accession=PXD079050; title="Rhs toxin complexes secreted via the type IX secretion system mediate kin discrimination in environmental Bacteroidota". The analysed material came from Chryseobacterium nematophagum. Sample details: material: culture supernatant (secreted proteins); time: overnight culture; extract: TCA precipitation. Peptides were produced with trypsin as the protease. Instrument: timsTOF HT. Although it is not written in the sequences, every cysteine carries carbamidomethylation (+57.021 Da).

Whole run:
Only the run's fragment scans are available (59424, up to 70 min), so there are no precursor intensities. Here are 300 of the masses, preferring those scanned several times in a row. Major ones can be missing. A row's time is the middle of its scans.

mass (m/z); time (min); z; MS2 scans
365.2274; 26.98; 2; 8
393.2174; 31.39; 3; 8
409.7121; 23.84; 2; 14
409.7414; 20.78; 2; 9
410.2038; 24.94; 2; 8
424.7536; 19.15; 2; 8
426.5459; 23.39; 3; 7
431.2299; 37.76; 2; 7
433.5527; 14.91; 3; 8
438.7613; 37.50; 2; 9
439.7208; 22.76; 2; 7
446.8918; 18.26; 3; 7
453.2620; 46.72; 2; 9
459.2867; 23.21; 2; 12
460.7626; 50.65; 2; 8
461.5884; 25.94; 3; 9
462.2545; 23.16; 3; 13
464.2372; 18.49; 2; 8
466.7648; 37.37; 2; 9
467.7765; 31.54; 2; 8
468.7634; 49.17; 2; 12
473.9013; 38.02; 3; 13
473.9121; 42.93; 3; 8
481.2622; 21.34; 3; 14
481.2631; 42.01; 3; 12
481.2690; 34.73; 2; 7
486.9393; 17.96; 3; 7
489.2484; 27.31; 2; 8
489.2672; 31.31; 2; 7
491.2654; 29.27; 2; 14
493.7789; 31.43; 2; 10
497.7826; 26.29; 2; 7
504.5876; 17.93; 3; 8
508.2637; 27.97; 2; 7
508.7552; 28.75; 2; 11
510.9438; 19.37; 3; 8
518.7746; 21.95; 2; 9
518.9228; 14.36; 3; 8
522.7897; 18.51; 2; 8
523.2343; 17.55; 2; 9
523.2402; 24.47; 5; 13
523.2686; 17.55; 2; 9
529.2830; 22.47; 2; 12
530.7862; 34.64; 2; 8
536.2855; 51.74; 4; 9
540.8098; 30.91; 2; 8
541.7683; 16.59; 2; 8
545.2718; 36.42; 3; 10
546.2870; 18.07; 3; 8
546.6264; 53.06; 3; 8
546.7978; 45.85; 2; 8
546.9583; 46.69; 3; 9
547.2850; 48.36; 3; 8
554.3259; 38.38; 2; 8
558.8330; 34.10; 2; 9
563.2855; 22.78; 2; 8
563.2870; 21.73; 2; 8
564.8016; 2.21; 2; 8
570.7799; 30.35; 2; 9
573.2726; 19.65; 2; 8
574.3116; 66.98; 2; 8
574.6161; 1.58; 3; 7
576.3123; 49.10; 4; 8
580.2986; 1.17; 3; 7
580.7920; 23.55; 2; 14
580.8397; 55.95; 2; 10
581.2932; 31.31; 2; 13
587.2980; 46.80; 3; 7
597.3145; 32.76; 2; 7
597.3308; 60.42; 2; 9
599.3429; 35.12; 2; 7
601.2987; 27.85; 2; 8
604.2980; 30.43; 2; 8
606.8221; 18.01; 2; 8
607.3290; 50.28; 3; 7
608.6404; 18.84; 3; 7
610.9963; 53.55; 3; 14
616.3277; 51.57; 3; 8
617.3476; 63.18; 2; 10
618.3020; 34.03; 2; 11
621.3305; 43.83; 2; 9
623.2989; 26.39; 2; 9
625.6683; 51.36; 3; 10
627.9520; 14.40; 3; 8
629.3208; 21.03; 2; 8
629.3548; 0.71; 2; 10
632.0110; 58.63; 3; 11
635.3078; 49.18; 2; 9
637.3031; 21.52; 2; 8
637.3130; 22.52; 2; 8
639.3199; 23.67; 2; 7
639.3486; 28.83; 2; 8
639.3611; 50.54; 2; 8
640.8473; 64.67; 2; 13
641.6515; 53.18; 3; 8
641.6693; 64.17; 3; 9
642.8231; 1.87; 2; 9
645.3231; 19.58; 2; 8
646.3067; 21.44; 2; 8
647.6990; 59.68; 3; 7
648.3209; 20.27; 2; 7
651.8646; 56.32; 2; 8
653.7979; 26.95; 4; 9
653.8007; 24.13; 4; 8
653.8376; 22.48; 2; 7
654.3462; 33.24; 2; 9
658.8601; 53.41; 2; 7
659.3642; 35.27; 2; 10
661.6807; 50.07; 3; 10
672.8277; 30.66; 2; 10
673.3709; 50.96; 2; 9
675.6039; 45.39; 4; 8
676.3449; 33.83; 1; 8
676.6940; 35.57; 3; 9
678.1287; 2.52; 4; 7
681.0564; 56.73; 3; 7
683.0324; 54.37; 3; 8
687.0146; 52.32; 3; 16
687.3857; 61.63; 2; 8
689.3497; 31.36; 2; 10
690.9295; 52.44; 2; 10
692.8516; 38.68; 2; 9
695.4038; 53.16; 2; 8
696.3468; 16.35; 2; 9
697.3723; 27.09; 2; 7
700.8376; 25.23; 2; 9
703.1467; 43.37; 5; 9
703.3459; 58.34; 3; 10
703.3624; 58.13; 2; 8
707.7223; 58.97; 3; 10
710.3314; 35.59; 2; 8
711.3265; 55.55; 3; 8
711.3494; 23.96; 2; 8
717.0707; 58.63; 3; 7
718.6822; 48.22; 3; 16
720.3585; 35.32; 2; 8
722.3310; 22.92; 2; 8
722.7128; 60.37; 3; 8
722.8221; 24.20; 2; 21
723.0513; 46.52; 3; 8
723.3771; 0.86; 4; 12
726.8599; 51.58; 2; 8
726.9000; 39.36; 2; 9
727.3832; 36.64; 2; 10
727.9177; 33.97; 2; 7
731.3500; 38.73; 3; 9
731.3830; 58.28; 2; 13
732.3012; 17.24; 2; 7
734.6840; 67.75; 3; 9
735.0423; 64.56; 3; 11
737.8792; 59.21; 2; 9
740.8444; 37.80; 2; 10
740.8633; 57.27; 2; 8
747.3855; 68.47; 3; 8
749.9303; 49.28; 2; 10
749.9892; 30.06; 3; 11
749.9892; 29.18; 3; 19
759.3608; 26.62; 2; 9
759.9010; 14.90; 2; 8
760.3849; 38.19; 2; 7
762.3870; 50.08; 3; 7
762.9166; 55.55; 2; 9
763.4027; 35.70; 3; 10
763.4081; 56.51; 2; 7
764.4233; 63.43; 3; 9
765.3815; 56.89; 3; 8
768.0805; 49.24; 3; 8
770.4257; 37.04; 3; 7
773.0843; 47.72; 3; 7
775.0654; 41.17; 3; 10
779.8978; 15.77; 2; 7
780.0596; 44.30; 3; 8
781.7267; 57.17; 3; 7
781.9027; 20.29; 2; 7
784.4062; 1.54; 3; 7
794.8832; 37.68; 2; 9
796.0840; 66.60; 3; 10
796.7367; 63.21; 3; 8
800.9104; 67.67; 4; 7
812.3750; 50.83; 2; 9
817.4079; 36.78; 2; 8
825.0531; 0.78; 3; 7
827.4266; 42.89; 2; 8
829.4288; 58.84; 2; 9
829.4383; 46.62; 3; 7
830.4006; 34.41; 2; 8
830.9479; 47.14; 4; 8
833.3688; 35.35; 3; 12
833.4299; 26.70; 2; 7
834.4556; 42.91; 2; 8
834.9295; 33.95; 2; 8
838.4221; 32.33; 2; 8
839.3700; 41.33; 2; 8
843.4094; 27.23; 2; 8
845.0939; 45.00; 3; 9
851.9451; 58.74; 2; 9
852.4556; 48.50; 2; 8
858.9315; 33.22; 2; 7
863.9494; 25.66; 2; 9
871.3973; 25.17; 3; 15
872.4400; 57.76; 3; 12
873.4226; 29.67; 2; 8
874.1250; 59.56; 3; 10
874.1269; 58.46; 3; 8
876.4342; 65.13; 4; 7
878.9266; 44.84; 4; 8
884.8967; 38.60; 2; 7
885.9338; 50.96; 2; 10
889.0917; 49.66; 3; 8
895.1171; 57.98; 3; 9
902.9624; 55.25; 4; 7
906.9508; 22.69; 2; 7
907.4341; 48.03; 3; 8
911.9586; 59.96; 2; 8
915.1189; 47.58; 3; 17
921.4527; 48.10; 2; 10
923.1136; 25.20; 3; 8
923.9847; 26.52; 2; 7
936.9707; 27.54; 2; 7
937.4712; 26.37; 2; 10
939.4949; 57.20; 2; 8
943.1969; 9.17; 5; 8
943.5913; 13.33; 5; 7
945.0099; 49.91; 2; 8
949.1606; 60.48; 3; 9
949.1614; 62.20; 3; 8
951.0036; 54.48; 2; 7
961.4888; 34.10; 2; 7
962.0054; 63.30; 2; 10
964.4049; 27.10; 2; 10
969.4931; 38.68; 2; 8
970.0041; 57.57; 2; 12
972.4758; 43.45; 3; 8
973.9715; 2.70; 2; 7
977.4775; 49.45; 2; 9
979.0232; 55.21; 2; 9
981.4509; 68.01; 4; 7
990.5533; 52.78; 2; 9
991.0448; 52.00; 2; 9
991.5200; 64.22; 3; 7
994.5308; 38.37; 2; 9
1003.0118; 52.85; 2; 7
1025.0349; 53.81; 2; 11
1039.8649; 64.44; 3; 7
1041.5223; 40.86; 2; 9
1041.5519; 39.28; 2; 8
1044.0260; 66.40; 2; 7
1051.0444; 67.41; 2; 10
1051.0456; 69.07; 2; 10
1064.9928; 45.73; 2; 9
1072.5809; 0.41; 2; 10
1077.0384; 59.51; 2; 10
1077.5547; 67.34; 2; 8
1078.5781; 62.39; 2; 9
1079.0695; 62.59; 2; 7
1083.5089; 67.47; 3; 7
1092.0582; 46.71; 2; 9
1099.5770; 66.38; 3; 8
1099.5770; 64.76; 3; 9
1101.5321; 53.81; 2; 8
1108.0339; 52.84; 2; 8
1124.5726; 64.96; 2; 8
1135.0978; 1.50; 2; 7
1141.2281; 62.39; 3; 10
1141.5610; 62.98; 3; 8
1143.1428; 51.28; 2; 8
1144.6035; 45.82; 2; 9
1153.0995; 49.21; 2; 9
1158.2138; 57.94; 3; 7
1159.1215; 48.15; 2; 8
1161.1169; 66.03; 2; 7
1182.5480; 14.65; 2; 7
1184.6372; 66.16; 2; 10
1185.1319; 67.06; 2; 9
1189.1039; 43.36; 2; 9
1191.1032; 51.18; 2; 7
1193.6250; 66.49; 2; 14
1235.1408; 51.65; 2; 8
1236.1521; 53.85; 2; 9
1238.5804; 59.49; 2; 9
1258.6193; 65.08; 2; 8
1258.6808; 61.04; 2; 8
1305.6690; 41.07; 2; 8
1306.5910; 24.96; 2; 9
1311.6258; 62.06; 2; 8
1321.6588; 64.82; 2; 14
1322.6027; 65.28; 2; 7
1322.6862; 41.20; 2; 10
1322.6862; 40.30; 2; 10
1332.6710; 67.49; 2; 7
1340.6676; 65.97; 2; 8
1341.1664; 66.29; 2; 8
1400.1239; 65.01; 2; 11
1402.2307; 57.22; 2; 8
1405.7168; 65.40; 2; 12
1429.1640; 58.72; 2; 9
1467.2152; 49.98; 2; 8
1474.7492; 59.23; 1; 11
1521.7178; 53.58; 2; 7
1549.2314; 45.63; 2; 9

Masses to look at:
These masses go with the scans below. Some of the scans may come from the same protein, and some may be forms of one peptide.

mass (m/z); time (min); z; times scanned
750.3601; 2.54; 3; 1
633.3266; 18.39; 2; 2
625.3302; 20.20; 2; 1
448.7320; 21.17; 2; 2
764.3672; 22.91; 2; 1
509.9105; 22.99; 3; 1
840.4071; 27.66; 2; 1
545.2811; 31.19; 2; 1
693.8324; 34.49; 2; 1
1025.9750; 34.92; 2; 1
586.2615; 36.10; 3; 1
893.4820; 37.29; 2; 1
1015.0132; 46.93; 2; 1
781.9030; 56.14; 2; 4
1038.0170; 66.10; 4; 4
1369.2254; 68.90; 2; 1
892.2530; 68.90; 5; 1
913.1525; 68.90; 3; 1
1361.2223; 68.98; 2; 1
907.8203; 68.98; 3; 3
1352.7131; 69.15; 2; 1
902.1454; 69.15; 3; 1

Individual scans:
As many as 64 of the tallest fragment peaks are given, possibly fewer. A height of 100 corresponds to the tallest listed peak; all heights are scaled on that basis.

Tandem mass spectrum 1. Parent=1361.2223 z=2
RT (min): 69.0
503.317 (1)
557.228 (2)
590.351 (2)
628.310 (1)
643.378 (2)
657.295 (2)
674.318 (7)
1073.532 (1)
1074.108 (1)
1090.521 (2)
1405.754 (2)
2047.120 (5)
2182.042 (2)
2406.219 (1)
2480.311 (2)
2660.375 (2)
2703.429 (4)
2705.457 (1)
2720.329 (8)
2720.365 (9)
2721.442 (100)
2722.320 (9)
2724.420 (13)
Rank 1: QLMSDVPYGVLLSGGLDSSVISAITAK, probability 90%
Protein: asparagine synthase (glutamine-hydrolyzing) (D1632_15275, A0A3M7L844)
Labelled peaks:
2721.442 → p
674.318 → b6
1405.754 → y15
1090.521 → b10
657.295 → b6-NH3
590.351 → y6
557.228 → b5-H2O
2480.311 → y25
503.317 → y5
1074.108 → y22 2+

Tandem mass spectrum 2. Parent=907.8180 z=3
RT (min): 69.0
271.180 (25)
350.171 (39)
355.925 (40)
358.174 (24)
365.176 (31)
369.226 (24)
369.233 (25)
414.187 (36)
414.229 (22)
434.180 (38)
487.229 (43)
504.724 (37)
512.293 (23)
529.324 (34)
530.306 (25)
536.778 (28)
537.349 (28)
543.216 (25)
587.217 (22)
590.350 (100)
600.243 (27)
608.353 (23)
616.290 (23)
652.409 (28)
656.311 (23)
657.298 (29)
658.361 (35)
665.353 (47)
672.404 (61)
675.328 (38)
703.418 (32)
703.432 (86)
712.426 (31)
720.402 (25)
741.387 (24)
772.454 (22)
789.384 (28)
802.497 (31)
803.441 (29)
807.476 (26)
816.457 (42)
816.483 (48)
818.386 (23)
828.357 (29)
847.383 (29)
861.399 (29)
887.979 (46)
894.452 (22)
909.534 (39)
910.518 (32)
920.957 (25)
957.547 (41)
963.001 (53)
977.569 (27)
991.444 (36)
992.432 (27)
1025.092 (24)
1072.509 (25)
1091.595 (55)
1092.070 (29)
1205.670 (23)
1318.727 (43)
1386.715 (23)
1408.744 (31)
Rank 1: QLMSDVPYGVLLSGGLDSSVISAITAK, probability 90%
Protein: asparagine synthase (glutamine-hydrolyzing) (D1632_15275, A0A3M7L844)
Labelled peaks:
590.350 → y6
703.432 → y7
1091.595 → y11
1318.727 → y14
816.457 → y17 2+
991.444 → b9
802.497 → y8
657.298 → b6-NH3
1072.509 → b10-H2O
656.311 → b6-H2O
1386.715 → b13-NH3

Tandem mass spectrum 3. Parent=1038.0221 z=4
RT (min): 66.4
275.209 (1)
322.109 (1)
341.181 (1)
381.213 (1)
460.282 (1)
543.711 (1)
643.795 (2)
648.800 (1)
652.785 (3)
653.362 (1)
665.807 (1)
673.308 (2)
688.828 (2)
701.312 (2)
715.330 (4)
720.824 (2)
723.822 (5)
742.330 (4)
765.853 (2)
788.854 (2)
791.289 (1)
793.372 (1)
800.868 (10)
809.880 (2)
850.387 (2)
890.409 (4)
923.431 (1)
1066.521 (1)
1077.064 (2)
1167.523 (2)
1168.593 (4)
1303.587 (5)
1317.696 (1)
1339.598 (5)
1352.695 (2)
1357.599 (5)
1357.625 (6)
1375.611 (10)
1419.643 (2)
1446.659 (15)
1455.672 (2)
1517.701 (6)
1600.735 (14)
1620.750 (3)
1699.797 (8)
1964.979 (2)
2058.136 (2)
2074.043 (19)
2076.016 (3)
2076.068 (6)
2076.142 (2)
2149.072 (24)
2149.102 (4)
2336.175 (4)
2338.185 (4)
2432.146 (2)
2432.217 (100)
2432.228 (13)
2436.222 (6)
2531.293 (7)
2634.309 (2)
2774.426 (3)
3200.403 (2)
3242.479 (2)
Rank 1: SIFEEHFPSETAAATVPSVPSVACSTPIALEWDEAFKK, probability 90%
Protein: asparagine synthase (glutamine-hydrolyzing) (D1632_15275, A0A3M7L844)
Labelled peaks:
2432.217 → y22
2149.072 → y19
1446.659 → b13
1600.735 → b15-H2O
800.868 → b15-H2O 2+
1375.611 → b12
1699.797 → b16-H2O
2531.293 → y23
1517.701 → b14
1357.599 → b12-H2O
723.822 → b13 2+
890.409 → b7
652.785 → b11 2+
2774.426 → y26
643.795 → b11-H2O 2+
1964.979 → y17
809.880 → b15 2+
1066.521 → y19-NH3 2+
275.209 → y2
381.213 → internal PSVP

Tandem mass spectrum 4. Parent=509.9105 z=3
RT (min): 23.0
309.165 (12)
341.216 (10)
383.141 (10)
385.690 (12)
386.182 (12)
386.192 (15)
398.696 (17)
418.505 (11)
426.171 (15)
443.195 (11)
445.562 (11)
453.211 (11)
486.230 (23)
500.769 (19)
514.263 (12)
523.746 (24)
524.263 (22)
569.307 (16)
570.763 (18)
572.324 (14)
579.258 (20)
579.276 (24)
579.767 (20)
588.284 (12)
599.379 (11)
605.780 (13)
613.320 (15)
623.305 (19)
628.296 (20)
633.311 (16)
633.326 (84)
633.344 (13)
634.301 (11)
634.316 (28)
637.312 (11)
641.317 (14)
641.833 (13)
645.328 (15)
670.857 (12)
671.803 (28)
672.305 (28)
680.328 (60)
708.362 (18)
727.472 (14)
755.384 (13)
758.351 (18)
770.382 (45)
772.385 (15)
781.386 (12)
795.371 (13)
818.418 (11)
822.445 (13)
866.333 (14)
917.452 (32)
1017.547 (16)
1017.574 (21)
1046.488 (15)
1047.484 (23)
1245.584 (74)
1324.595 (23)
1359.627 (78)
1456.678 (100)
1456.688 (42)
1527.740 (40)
Rank 1: APNAQEFHEETVR, probability 99%
Protein: asparagine synthase (glutamine-hydrolyzing) (D1632_15275, A0A3M7L844)
Labelled peaks:
1456.678 → y12
633.326 → y5
1359.627 → y11
1245.584 → y10
680.328 → y11 2+
770.382 → y6
917.452 → y7
672.305 → y11-NH3 2+ M+1
671.803 → y11-NH3 2+
523.746 → y8 2+
486.230 → y12 3+
579.258 → y9-NH3 2+
623.305 → y10 2+
758.351 → b7
1046.488 → y8
385.690 → y6 2+

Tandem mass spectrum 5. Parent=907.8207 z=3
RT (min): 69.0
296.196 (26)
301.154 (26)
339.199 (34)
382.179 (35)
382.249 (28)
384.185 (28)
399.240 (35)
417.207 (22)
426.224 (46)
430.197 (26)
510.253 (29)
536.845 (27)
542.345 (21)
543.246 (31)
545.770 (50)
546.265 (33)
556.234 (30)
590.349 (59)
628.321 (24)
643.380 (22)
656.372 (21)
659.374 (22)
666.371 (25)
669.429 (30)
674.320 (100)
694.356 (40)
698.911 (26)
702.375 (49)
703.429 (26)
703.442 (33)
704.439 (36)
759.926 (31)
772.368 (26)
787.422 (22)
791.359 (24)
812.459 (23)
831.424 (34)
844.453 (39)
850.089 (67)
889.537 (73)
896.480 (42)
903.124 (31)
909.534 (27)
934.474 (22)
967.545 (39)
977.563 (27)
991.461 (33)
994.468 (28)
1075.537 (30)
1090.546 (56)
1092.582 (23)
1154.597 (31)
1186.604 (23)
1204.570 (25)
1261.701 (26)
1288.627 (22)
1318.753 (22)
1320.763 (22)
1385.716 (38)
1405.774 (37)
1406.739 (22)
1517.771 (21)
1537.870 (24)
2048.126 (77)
The same precursor as scan 2 and at about the same time. Recurring here: that scan's b9, y6 and y7.
Rank 1: QLMSDVPYGVLLSGGLDSSVISAITAK, probability 90%
Protein: asparagine synthase (glutamine-hydrolyzing) (D1632_15275, A0A3M7L844)
Labelled peaks:
674.320 → b6
2048.126 → y21
889.537 → y9
590.349 → y6
967.545 → y20-NH3 2+
1385.716 → b13-H2O
1405.774 → y15
991.461 → b9
759.926 → y16 2+
703.429 → y7
1261.701 → y13
1186.604 → b11-NH3
643.380 → internal PYGVLL
1517.771 → b15

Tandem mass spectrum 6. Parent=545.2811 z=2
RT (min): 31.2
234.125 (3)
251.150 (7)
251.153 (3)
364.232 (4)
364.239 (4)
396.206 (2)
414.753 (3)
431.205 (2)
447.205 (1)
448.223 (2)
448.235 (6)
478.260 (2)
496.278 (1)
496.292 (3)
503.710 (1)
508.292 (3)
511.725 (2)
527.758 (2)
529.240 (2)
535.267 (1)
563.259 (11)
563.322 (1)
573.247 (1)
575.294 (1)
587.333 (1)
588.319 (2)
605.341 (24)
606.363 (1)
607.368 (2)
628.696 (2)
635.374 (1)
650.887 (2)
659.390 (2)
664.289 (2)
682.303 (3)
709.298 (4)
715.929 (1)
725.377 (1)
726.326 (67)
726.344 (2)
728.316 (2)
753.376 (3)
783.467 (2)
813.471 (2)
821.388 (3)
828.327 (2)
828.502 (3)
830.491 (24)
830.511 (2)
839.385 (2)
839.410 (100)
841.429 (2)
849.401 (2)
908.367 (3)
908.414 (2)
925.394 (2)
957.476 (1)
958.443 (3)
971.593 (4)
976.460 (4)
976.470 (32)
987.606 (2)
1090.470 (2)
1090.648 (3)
Rank 1: LHLYDCLR, probability 99%
Protein: asparagine synthase (glutamine-hydrolyzing) (D1632_15275, A0A3M7L844)
Labelled peaks:
839.410 → y6
726.326 → y5
976.470 → y7
563.259 → y4
251.150 → b2
448.235 → y3
709.298 → y5-NH3
364.232 → b3
529.240 → internal HLYD
431.205 → y3-NH3

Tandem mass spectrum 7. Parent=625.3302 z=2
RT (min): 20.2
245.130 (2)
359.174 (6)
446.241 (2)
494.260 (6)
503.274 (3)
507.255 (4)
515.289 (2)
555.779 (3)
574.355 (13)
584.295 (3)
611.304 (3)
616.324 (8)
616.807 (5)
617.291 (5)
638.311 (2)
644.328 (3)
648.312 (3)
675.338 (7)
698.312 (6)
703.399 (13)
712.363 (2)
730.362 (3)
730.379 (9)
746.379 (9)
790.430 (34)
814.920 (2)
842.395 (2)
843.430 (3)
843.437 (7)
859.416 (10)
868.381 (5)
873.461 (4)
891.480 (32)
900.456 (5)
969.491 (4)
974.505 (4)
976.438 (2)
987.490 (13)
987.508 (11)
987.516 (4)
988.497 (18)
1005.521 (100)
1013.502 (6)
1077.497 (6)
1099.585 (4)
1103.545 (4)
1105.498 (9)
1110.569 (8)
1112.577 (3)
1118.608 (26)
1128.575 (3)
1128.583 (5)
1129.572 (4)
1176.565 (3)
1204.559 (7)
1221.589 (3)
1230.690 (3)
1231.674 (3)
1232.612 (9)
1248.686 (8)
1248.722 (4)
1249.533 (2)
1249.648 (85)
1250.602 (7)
Rank 1: MINTSEGKIEK, probability 99%
Protein: asparagine synthase (glutamine-hydrolyzing) (D1632_15275, A0A3M7L844)
Labelled peaks:
1005.521 → y9
1249.648 → p
790.430 → y7
891.480 → y8
1118.608 → y10
988.497 → y9-NH3
574.355 → y5
703.399 → y6
987.508 → y9-H2O
616.324 → p-H2O 2+
494.260 → y9-H2O 2+
359.174 → b3
616.807 → p-NH3 2+
974.505 → b9
1103.545 → b10
873.461 → y8-H2O
245.130 → b2
446.241 → y8 2+

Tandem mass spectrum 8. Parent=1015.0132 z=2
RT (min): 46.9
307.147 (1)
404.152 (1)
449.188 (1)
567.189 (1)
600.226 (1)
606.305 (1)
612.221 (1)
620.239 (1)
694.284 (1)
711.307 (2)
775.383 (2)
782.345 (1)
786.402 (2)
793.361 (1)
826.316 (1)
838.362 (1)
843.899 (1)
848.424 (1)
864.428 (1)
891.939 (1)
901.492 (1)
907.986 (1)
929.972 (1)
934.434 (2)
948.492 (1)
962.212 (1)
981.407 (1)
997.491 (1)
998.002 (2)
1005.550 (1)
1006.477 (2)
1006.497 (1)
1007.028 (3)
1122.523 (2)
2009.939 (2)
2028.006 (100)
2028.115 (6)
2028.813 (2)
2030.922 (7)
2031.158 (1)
Rank 1: NGNYYVASELKALEGICK, probability 60%
Protein: asparagine synthase (glutamine-hydrolyzing) (D1632_15275, A0A3M7L844), if the peptide is right
Labelled peaks:
711.307 → b6
782.345 → b7
901.492 → y8-NH3
1006.497 → p-NH3 2+
981.407 → b9-NH3
694.284 → b6-NH3
307.147 → y2

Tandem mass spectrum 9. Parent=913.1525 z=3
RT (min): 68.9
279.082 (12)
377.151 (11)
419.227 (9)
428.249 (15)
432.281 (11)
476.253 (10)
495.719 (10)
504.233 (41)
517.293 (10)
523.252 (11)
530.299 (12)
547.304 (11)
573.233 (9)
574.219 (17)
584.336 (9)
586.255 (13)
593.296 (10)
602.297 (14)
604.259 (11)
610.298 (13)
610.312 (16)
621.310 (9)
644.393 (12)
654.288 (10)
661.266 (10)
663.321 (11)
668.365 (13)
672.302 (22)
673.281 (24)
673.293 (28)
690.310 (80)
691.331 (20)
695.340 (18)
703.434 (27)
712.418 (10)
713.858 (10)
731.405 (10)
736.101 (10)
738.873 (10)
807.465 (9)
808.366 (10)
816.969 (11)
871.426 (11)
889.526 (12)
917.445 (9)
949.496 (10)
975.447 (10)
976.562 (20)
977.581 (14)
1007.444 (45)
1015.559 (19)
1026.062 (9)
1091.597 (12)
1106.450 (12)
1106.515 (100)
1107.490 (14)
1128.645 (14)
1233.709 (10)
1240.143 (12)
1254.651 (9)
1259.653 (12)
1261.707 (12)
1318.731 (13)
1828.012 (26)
Relative to scan 5, this peptide measures about 16.00 Da heavier. Recurring here: scan 5's y7, y9 and y13. Shifted by that mass: that scan's b6 to 690.310, b9 to 1007.444.
Rank 1: QLM[Oxidation]SDVPYGVLLSGGLDSSVISAITAK, probability 90%
Protein: asparagine synthase (glutamine-hydrolyzing) (D1632_15275, A0A3M7L844)
Labelled peaks:
1106.515 → b10
690.310 → b6
1007.444 → b9
703.434 → y7
673.281 → b6-NH3
672.302 → b6-H2O
976.562 → y10
1015.559 → y21-H2O 2+
574.219 → b5-NH3
1318.731 → y14
530.299 → internal PYGVL
889.526 → y9
1091.597 → y11
1261.707 → y13
1240.143 → y25-NH3 2+
432.281 → y4
807.465 → y17-H2O 2+
573.233 → b5-H2O

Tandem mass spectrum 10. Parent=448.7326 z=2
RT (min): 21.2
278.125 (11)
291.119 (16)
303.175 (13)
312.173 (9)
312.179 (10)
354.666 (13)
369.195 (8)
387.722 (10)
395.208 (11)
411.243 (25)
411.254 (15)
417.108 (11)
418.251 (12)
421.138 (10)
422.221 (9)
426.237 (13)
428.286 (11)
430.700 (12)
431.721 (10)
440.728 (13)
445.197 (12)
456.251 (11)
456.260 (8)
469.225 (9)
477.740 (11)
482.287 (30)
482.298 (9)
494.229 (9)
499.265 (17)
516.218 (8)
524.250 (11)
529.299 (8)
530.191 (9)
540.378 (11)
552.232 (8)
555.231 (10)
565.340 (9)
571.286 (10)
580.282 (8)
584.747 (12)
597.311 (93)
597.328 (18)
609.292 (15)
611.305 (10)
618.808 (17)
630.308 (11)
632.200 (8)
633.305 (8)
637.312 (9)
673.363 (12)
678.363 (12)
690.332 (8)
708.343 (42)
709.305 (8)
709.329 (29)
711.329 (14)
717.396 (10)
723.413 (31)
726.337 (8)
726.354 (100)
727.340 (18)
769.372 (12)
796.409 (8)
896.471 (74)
Rank 1: GLEDAVHR, probability 99%
Protein: asparagine synthase (glutamine-hydrolyzing) (D1632_15275, A0A3M7L844)
Labelled peaks:
726.354 → y6
597.311 → y5
708.343 → y6-H2O
482.287 → y4
709.329 → y6-NH3
411.243 → y3
312.179 → y2
580.282 → y5-NH3

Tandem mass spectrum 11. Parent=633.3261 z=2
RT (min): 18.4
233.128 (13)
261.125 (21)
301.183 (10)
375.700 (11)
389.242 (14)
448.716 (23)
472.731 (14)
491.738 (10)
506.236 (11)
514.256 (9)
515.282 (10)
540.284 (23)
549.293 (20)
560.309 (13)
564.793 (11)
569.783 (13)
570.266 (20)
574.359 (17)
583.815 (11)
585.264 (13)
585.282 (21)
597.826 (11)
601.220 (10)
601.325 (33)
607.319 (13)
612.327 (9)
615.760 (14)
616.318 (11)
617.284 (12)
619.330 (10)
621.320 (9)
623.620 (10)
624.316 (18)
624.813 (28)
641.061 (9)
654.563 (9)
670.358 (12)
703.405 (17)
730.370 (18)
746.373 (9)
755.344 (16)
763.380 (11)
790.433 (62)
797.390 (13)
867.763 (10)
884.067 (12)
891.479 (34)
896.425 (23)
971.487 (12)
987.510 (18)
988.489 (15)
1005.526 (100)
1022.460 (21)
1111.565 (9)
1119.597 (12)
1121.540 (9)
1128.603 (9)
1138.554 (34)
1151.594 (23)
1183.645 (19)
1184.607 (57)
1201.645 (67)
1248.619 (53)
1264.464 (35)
Against scan 7, this peptide measures about 15.99 Da heavier. Recurring here: scan 7's y5, y6, y7, y8 and y9. Shifted by that mass: that scan's b2 to 261.125.
Rank 1: M[Oxidation]INTSEGKIEK, probability 99%
Protein: asparagine synthase (glutamine-hydrolyzing) (D1632_15275, A0A3M7L844)
Labelled peaks:
1005.526 → y9
790.433 → y7
891.479 → y8
601.325 → p-CH4SO 2+
624.813 → p-NH3 2+
261.125 → b2
987.510 → y9-H2O
624.316 → p-H2O 2+
703.405 → y6
574.359 → y5
988.489 → y9-NH3
389.242 → y3

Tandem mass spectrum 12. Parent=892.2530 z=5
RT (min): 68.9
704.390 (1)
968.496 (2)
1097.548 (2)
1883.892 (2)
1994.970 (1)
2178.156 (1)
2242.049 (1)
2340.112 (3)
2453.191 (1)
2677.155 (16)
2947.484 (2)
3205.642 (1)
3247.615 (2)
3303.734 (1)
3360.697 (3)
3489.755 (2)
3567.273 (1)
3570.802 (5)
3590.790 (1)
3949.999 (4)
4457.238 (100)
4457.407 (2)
Rank 1: AADHIGSVHHEVHFTVQEGLDAIRDVIYHLETYDVTTIR, probability 90%
Protein: asparagine synthase (glutamine-hydrolyzing) (D1632_15275, A0A3M7L844)
Labelled peaks:
4457.238 → p
3949.999 → y34
3360.697 → b30
3247.615 → b29
3489.755 → b31
968.496 → y8
2947.484 → b27
1097.548 → y9
3590.790 → b32
2178.156 → y18
1994.970 → b18
3303.734 → y28
704.390 → y6

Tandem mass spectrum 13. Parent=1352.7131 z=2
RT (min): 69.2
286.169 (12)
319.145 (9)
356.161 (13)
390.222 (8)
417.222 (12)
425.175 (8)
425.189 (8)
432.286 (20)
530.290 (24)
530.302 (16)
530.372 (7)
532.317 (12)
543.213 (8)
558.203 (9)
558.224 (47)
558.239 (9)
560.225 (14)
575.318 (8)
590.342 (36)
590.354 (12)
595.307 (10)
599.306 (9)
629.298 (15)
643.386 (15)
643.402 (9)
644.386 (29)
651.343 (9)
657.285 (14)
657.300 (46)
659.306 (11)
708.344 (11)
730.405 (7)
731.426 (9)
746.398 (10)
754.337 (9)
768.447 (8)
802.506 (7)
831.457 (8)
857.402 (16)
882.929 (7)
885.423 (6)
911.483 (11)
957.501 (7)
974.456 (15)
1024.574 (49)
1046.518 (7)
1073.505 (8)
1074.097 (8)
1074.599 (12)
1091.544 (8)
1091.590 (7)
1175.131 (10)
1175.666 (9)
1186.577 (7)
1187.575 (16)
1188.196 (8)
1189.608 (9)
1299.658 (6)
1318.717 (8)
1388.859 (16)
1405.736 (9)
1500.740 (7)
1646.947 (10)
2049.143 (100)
Compared with scan 1, this peptide measures about 17.02 Da lighter. The peaks in common include scan 1's y6, y15 and y22 2+. Moved by the same mass: scan 1's b6 to 657.285, b10 to 1073.505.
Rank 1: [Gln->pyro-Glu]-QLMSDVPYGVLLSGGLDSSVISAITAK, probability 99%
Protein: asparagine synthase (glutamine-hydrolyzing) (D1632_15275, A0A3M7L844)
Labelled peaks:
1024.574 → y21 2+
558.224 → b5
432.286 → y4
629.298 → a6
657.285 → b6
356.161 → b3
590.354 → y6
1074.599 → y22 2+ M+1
1175.131 → y24 2+
1405.736 → y15
651.343 → y14-NH3 2+
754.337 → b7
425.189 → b4-H2O
1074.097 → y22 2+
1318.717 → y14
1073.505 → b10
1091.590 → y11
1186.577 → b11
802.506 → y8
1500.740 → b15
1299.658 → b12

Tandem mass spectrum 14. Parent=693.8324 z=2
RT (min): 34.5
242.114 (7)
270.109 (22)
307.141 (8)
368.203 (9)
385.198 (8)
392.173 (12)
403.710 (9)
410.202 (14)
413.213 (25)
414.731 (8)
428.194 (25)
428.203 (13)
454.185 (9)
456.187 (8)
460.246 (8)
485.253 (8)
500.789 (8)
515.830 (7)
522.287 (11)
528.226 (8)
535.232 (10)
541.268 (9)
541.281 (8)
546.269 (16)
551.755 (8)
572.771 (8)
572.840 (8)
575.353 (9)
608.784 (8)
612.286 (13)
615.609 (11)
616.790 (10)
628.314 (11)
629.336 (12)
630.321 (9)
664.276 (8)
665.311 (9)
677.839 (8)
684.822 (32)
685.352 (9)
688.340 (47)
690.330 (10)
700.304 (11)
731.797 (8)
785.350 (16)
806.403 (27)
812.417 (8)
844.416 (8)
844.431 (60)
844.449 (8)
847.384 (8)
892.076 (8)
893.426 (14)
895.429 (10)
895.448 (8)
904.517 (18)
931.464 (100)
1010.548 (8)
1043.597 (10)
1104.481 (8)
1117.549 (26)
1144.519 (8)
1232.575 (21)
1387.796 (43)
Rank 1: GPDWSGVFQHEK, probability 99%
Protein: asparagine synthase (glutamine-hydrolyzing) (D1632_15275, A0A3M7L844)
Labelled peaks:
931.464 → y8
844.431 → y7
688.340 → y5
684.822 → p-H2O 2+
1117.549 → y9
428.194 → a4
413.213 → y3
270.109 → b3
1232.575 → y10
616.790 → y10 2+
541.268 → y4
665.311 → y11 2+
456.187 → b4
385.198 → y6-H2O 2+
242.114 → a3

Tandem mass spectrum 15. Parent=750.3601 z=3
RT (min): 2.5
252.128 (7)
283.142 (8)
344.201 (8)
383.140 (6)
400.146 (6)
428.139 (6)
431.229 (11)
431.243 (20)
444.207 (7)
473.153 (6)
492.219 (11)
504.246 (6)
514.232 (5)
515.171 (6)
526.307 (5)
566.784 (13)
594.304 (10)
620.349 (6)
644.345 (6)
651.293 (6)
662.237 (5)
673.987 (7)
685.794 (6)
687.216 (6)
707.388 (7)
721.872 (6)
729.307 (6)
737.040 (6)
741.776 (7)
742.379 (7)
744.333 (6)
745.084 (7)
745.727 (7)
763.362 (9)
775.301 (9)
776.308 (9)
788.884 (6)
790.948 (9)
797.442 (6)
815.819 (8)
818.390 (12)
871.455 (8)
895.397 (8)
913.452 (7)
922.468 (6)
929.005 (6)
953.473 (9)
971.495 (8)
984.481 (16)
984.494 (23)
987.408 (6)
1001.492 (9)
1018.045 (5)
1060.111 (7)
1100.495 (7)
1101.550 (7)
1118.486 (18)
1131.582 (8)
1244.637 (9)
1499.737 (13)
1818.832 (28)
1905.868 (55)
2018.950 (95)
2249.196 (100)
Rank 1: MVLSGEGSDELFGGYLYFHK, probability 90%
Protein: asparagine synthase (glutamine-hydrolyzing) (D1632_15275, A0A3M7L844)
Labelled peaks:
2018.950 → y18
1905.868 → y17
1818.832 → b17
984.494 → y8
431.243 → y3
431.229 → b4
594.304 → y4
1244.637 → y10
344.201 → b3
707.388 → y5
1100.495 → b11-H2O
987.408 → b10-H2O

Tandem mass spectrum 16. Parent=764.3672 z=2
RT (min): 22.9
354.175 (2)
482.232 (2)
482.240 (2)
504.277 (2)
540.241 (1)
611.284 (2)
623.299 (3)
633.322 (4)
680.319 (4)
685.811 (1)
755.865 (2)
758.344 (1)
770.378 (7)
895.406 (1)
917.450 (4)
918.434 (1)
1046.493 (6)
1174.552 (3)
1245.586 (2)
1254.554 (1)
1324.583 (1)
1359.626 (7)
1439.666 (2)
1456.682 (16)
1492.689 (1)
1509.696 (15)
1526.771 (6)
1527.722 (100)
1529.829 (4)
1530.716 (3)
Same neutral mass as scan 4, at another charge and at about the same time. Recurring here: that scan's y6, y7, y8, y10, y10 2+, y11, y11 2+ and y12.
Rank 1: APNAQEFHEETVR, probability 99%
Protein: asparagine synthase (glutamine-hydrolyzing) (D1632_15275, A0A3M7L844)
Labelled peaks:
1527.722 → p
1456.682 → y12
770.378 → y6
1359.626 → y11
1046.493 → y8
917.450 → y7
633.322 → y5
680.319 → y11 2+
1174.552 → y9
623.299 → y10 2+
354.175 → b4
1245.586 → y10
1439.666 → y12-NH3
611.284 → b6
504.277 → y4
482.232 → b5
540.241 → internal PNAQE
895.406 → b8
1254.554 → b11
758.344 → b7

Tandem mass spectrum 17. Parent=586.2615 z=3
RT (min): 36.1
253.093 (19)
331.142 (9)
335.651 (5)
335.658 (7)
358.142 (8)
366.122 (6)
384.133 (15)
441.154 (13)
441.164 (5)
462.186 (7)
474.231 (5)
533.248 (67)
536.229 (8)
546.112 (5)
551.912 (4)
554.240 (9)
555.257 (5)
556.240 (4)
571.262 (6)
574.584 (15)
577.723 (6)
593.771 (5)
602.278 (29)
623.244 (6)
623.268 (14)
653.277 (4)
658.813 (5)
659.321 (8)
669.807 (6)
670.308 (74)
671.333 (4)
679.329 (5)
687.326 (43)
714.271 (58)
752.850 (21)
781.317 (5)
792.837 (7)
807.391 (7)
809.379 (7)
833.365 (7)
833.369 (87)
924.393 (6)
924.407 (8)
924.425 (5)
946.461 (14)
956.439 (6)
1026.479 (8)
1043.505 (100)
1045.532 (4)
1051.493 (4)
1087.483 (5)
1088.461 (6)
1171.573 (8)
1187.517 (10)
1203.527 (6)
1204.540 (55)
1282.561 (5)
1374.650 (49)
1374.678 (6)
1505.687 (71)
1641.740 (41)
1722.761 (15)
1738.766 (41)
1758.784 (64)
Rank 1: DHMGICPLYHGWDR, probability 99%
Protein: asparagine synthase (glutamine-hydrolyzing) (D1632_15275, A0A3M7L844)
Labelled peaks:
1043.505 → y8
833.369 → y6
670.308 → y5
533.248 → y4
714.271 → b6
687.326 → y11 2+
1641.740 → y13
602.278 → y9 2+
752.850 → y12 2+
253.093 → b2
384.133 → b3
946.461 → y7
441.154 → b4
331.142 → internal GIC
554.240 → b5
536.229 → b5-H2O
1026.479 → y8-NH3
924.407 → b8
462.186 → internal MGIC
335.658 → y5 2+
1203.527 → y9
366.122 → b3-H2O
1087.483 → b9
658.813 → y10 2+
653.277 → y5-NH3

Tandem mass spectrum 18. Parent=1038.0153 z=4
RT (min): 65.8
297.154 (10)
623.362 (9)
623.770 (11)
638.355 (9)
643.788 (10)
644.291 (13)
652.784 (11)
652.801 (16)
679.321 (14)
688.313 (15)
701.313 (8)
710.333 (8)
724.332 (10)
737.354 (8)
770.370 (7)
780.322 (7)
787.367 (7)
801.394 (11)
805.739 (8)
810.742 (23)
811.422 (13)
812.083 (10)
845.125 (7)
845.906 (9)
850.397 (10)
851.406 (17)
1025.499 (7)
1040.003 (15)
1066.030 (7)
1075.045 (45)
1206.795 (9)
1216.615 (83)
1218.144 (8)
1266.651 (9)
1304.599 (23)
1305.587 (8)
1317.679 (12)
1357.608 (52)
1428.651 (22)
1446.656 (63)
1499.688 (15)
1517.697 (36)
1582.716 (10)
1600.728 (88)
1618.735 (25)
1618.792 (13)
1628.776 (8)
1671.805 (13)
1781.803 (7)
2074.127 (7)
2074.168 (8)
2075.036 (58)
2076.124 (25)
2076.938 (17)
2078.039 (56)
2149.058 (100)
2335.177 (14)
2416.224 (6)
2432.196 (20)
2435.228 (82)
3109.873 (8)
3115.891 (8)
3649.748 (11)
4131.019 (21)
The same precursor as scan 3. Shared peaks include that scan's b13, b14, y19 and y22.
Rank 1: SIFEEHFPSETAAATVPSVPSVACSTPIALEWDEAFKK, probability 60%
Protein: asparagine synthase (glutamine-hydrolyzing) (D1632_15275, A0A3M7L844), if the peptide is right
Labelled peaks:
2149.058 → y19
1600.728 → b15-H2O
1216.615 → y22 2+
1446.656 → b13
1357.608 → b12-H2O
1075.045 → y19 2+
1517.697 → b14
1618.735 → b15
1304.599 → b11
1428.651 → b13-H2O
2432.196 → y22
652.801 → b11 2+
1499.688 → b14-H2O
688.313 → b12 2+
2335.177 → y21
811.422 → y22 3+
644.291 → b11-H2O 2+ M+1
850.397 → b16-H2O 2+
643.788 → b11-H2O 2+
1066.030 → y19-H2O 2+

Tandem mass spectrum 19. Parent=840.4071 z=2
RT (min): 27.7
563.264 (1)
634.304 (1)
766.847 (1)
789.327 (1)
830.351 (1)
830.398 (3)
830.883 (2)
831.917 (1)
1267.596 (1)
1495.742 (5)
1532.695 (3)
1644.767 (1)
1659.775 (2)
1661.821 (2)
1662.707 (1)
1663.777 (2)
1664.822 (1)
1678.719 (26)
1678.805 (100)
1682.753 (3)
Rank 1: HRGPDWSGVFQHEK, probability 60%
Protein: asparagine synthase (glutamine-hydrolyzing) (D1632_15275, A0A3M7L844), if the peptide is right
Labelled peaks:
563.264 → b5
634.304 → b11 2+
1267.596 → b11

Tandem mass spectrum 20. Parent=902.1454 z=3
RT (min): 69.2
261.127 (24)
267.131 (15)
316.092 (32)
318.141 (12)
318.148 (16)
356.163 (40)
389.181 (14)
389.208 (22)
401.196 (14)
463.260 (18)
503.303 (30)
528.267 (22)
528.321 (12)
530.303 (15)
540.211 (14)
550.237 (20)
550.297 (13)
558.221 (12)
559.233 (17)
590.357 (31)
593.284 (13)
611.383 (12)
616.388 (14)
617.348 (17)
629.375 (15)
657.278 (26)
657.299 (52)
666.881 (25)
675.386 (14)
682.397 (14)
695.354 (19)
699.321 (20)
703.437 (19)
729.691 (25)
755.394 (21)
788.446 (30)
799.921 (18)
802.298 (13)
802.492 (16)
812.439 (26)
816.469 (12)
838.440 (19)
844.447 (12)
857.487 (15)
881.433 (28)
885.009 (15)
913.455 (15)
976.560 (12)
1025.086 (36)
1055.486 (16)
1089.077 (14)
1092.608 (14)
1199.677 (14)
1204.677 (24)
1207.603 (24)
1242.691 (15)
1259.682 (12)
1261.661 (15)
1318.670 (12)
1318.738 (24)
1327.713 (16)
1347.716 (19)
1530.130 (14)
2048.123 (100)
The same neutral mass as scan 13, at another charge and at about the same time. Recurring here: scan 13's b3, b5, b6, y6, y8 and y14.
Rank 1: [Gln->pyro-Glu]-QLMSDVPYGVLLSGGLDSSVISAITAK, probability 90%
Protein: asparagine synthase (glutamine-hydrolyzing) (D1632_15275, A0A3M7L844)
Labelled peaks:
2048.123 → y21
657.299 → b6
356.163 → b3
590.357 → y6
1318.738 → y14
1204.677 → y12
703.437 → y7
1055.486 → b10-H2O
802.492 → y8
857.487 → y18-NH3 2+
540.211 → b5-H2O
558.221 → b5
816.469 → y17 2+
976.560 → y10

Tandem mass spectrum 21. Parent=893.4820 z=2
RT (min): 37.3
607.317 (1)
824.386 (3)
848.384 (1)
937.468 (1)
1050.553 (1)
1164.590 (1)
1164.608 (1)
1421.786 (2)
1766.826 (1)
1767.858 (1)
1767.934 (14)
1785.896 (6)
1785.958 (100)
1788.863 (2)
Rank 1: QNTEILRPQVLEMSK, probability 60%
Protein: asparagine synthase (glutamine-hydrolyzing) (D1632_15275, A0A3M7L844), if the peptide is right
Labelled peaks:
1785.958 → p
1421.786 → b12
607.317 → y5
Likely interfering peptide: AAEEGYNLIM[Oxidation]TSDNLK, charge 2, m/z 892.93; its peaks: y7 824.386, b8 848.384, y8 937.468, y9 1050.553, y10 1164.590

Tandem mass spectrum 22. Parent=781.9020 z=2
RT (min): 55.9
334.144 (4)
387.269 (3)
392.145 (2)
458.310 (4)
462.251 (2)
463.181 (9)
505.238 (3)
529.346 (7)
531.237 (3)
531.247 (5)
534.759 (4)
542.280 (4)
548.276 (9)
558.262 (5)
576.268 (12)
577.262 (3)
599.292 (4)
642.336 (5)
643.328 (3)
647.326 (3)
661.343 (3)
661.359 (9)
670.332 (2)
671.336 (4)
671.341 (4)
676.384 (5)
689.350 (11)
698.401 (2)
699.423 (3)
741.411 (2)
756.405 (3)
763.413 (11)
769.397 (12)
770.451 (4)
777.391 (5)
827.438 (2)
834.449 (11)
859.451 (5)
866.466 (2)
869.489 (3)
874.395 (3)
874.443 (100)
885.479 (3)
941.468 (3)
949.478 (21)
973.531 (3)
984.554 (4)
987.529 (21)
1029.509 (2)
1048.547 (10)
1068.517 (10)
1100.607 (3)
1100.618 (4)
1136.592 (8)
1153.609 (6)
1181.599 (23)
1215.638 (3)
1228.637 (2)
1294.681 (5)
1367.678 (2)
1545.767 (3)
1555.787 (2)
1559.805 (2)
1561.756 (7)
Rank 1: AFEDLLPDSITWR, probability 99%
Protein: asparagine synthase (glutamine-hydrolyzing) (D1632_15275, A0A3M7L844)
Labelled peaks:
874.443 → y7
987.529 → y8
576.268 → b5
689.350 → b6
463.181 → b4
661.359 → a6
548.276 → a5
558.262 → b5-H2O
777.391 → y6
671.341 → b6-H2O
1215.638 → y10
1100.607 → y9
392.145 → internal FED
462.251 → y3
Likely interfering peptide: GITNFHVPSDIIVDASM[Oxidation]AALVR, charge 3, m/z 781.41; its peaks: y3 387.269, y4 458.310, y5 529.346, b6 670.332, y6 676.384, y7 763.413, b7 769.397, y8 834.449, y9 949.478, y10 1048.547, b10 1068.517, b11 1181.599, b12 1294.681

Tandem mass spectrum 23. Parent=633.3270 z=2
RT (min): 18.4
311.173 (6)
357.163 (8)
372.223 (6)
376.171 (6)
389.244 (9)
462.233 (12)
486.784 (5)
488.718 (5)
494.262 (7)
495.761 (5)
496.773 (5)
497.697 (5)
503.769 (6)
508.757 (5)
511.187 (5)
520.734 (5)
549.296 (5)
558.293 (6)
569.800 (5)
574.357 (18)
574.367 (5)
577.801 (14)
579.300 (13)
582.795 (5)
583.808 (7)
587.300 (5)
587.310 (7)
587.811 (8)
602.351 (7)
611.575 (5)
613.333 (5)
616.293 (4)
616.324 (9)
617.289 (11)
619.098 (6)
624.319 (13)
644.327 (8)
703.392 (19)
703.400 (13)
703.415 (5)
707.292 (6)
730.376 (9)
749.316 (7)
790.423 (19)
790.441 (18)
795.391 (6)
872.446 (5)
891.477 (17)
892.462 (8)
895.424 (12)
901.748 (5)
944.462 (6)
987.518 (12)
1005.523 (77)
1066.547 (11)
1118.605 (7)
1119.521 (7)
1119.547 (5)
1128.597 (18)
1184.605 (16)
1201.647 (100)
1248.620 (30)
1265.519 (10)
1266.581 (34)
Same precursor as scan 11 and at about the same time. Shared peaks include scan 11's y3, y5, y6, y8 and y9.
Rank 1: M[Oxidation]INTSEGKIEK, probability 99%
Protein: asparagine synthase (glutamine-hydrolyzing) (D1632_15275, A0A3M7L844)
Labelled peaks:
1005.523 → y9
574.357 → y5
891.477 → y8
624.319 → p-H2O 2+
703.400 → y6
987.518 → y9-H2O
389.244 → y3
357.163 → b3-H2O
749.316 → b7
494.262 → y9-H2O 2+
1118.605 → y10
311.173 → b3-CH4SO
1119.547 → b10

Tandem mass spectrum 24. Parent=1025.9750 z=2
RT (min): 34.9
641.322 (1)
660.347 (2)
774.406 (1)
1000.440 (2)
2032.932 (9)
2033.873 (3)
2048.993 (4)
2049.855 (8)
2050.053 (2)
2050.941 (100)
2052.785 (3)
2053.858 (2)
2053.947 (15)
Rank 1: EWENFDNVKDNPTDISK, probability 60%
Protein: asparagine synthase (glutamine-hydrolyzing) (D1632_15275, A0A3M7L844), if the peptide is right
Labelled peaks:
2050.941 → p
660.347 → y6
774.406 → y7

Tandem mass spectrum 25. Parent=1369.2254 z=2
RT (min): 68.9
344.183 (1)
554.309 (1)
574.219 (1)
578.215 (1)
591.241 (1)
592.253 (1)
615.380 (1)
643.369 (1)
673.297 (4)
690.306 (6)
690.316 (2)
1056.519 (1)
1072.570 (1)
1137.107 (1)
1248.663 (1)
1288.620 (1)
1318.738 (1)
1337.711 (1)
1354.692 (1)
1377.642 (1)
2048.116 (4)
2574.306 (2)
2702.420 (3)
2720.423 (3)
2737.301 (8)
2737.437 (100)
Compared with scan 20, this peptide measures about 33.02 Da heavier. The peaks in common include scan 20's y14 and y21. Shifted by that mass: that scan's b5 to 591.241, b6 to 690.316.
Rank 1: QLM[Oxidation]SDVPYGVLLSGGLDSSVISAITAK, probability 60%
Protein: asparagine synthase (glutamine-hydrolyzing) (D1632_15275, A0A3M7L844), if the peptide is right
Labelled peaks:
2737.437 → p
673.297 → b6-NH3
2048.116 → y21
690.316 → b6
2574.306 → b26-NH3
1318.738 → y14
591.241 → b5
574.219 → b5-NH3
1248.663 → y25 2+

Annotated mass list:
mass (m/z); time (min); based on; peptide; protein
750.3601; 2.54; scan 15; MVLSGEGSDELFGGYLYFHK; asparagine synthase (glutamine-hydrolyzing) (A0A3M7L844)
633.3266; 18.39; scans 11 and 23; M[Oxidation]INTSEGKIEK; asparagine synthase (glutamine-hydrolyzing) (A0A3M7L844)
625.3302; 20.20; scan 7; MINTSEGKIEK; asparagine synthase (glutamine-hydrolyzing) (A0A3M7L844)
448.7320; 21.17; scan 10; GLEDAVHR; asparagine synthase (glutamine-hydrolyzing) (A0A3M7L844)
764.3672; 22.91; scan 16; APNAQEFHEETVR; asparagine synthase (glutamine-hydrolyzing) (A0A3M7L844)
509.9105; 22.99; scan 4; APNAQEFHEETVR; asparagine synthase (glutamine-hydrolyzing) (A0A3M7L844)
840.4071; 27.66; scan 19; HRGPDWSGVFQHEK (uncertain); asparagine synthase (glutamine-hydrolyzing) (A0A3M7L844), if the peptide is right
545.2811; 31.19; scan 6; LHLYDCLR; asparagine synthase (glutamine-hydrolyzing) (A0A3M7L844)
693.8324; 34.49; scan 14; GPDWSGVFQHEK; asparagine synthase (glutamine-hydrolyzing) (A0A3M7L844)
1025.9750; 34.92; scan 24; EWENFDNVKDNPTDISK (uncertain); asparagine synthase (glutamine-hydrolyzing) (A0A3M7L844), if the peptide is right
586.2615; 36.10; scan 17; DHMGICPLYHGWDR; asparagine synthase (glutamine-hydrolyzing) (A0A3M7L844)
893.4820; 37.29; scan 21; QNTEILRPQVLEMSK (uncertain); asparagine synthase (glutamine-hydrolyzing) (A0A3M7L844), if the peptide is right
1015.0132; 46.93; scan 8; NGNYYVASELKALEGICK (uncertain); asparagine synthase (glutamine-hydrolyzing) (A0A3M7L844), if the peptide is right
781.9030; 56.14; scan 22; AFEDLLPDSITWR; asparagine synthase (glutamine-hydrolyzing) (A0A3M7L844)
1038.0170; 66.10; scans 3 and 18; SIFEEHFPSETAAATVPSVPSVACSTPIALEWDEAFKK; asparagine synthase (glutamine-hydrolyzing) (A0A3M7L844)
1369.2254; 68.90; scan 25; QLM[Oxidation]SDVPYGVLLSGGLDSSVISAITAK (uncertain); asparagine synthase (glutamine-hydrolyzing) (A0A3M7L844), if the peptide is right
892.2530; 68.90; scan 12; AADHIGSVHHEVHFTVQEGLDAIRDVIYHLETYDVTTIR; asparagine synthase (glutamine-hydrolyzing) (A0A3M7L844)
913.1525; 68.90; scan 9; QLM[Oxidation]SDVPYGVLLSGGLDSSVISAITAK; asparagine synthase (glutamine-hydrolyzing) (A0A3M7L844)
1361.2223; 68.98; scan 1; QLMSDVPYGVLLSGGLDSSVISAITAK; asparagine synthase (glutamine-hydrolyzing) (A0A3M7L844)
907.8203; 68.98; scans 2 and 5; QLMSDVPYGVLLSGGLDSSVISAITAK; asparagine synthase (glutamine-hydrolyzing) (A0A3M7L844)
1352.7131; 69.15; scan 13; [Gln->pyro-Glu]-QLMSDVPYGVLLSGGLDSSVISAITAK; asparagine synthase (glutamine-hydrolyzing) (A0A3M7L844)
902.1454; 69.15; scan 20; [Gln->pyro-Glu]-QLMSDVPYGVLLSGGLDSSVISAITAK; asparagine synthase (glutamine-hydrolyzing) (A0A3M7L844)

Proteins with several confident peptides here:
- Scans 1, 2, 3, 4, 5, 6, 7, 9, 10, 11, 12, 13, 14, 15, 16, 17, 20, 22 and 23: 11 peptides of asparagine synthase (glutamine-hydrolyzing) (D1632_15275, A0A3M7L844). These scans cover residues 32-43, 138-151, 215-249, 287-325, 344-376, 381-388, 422-432, 438-450 and 502-539 of its 555 residues. Scans 8, 18, 19, 21, 24 and 25 may belong here too.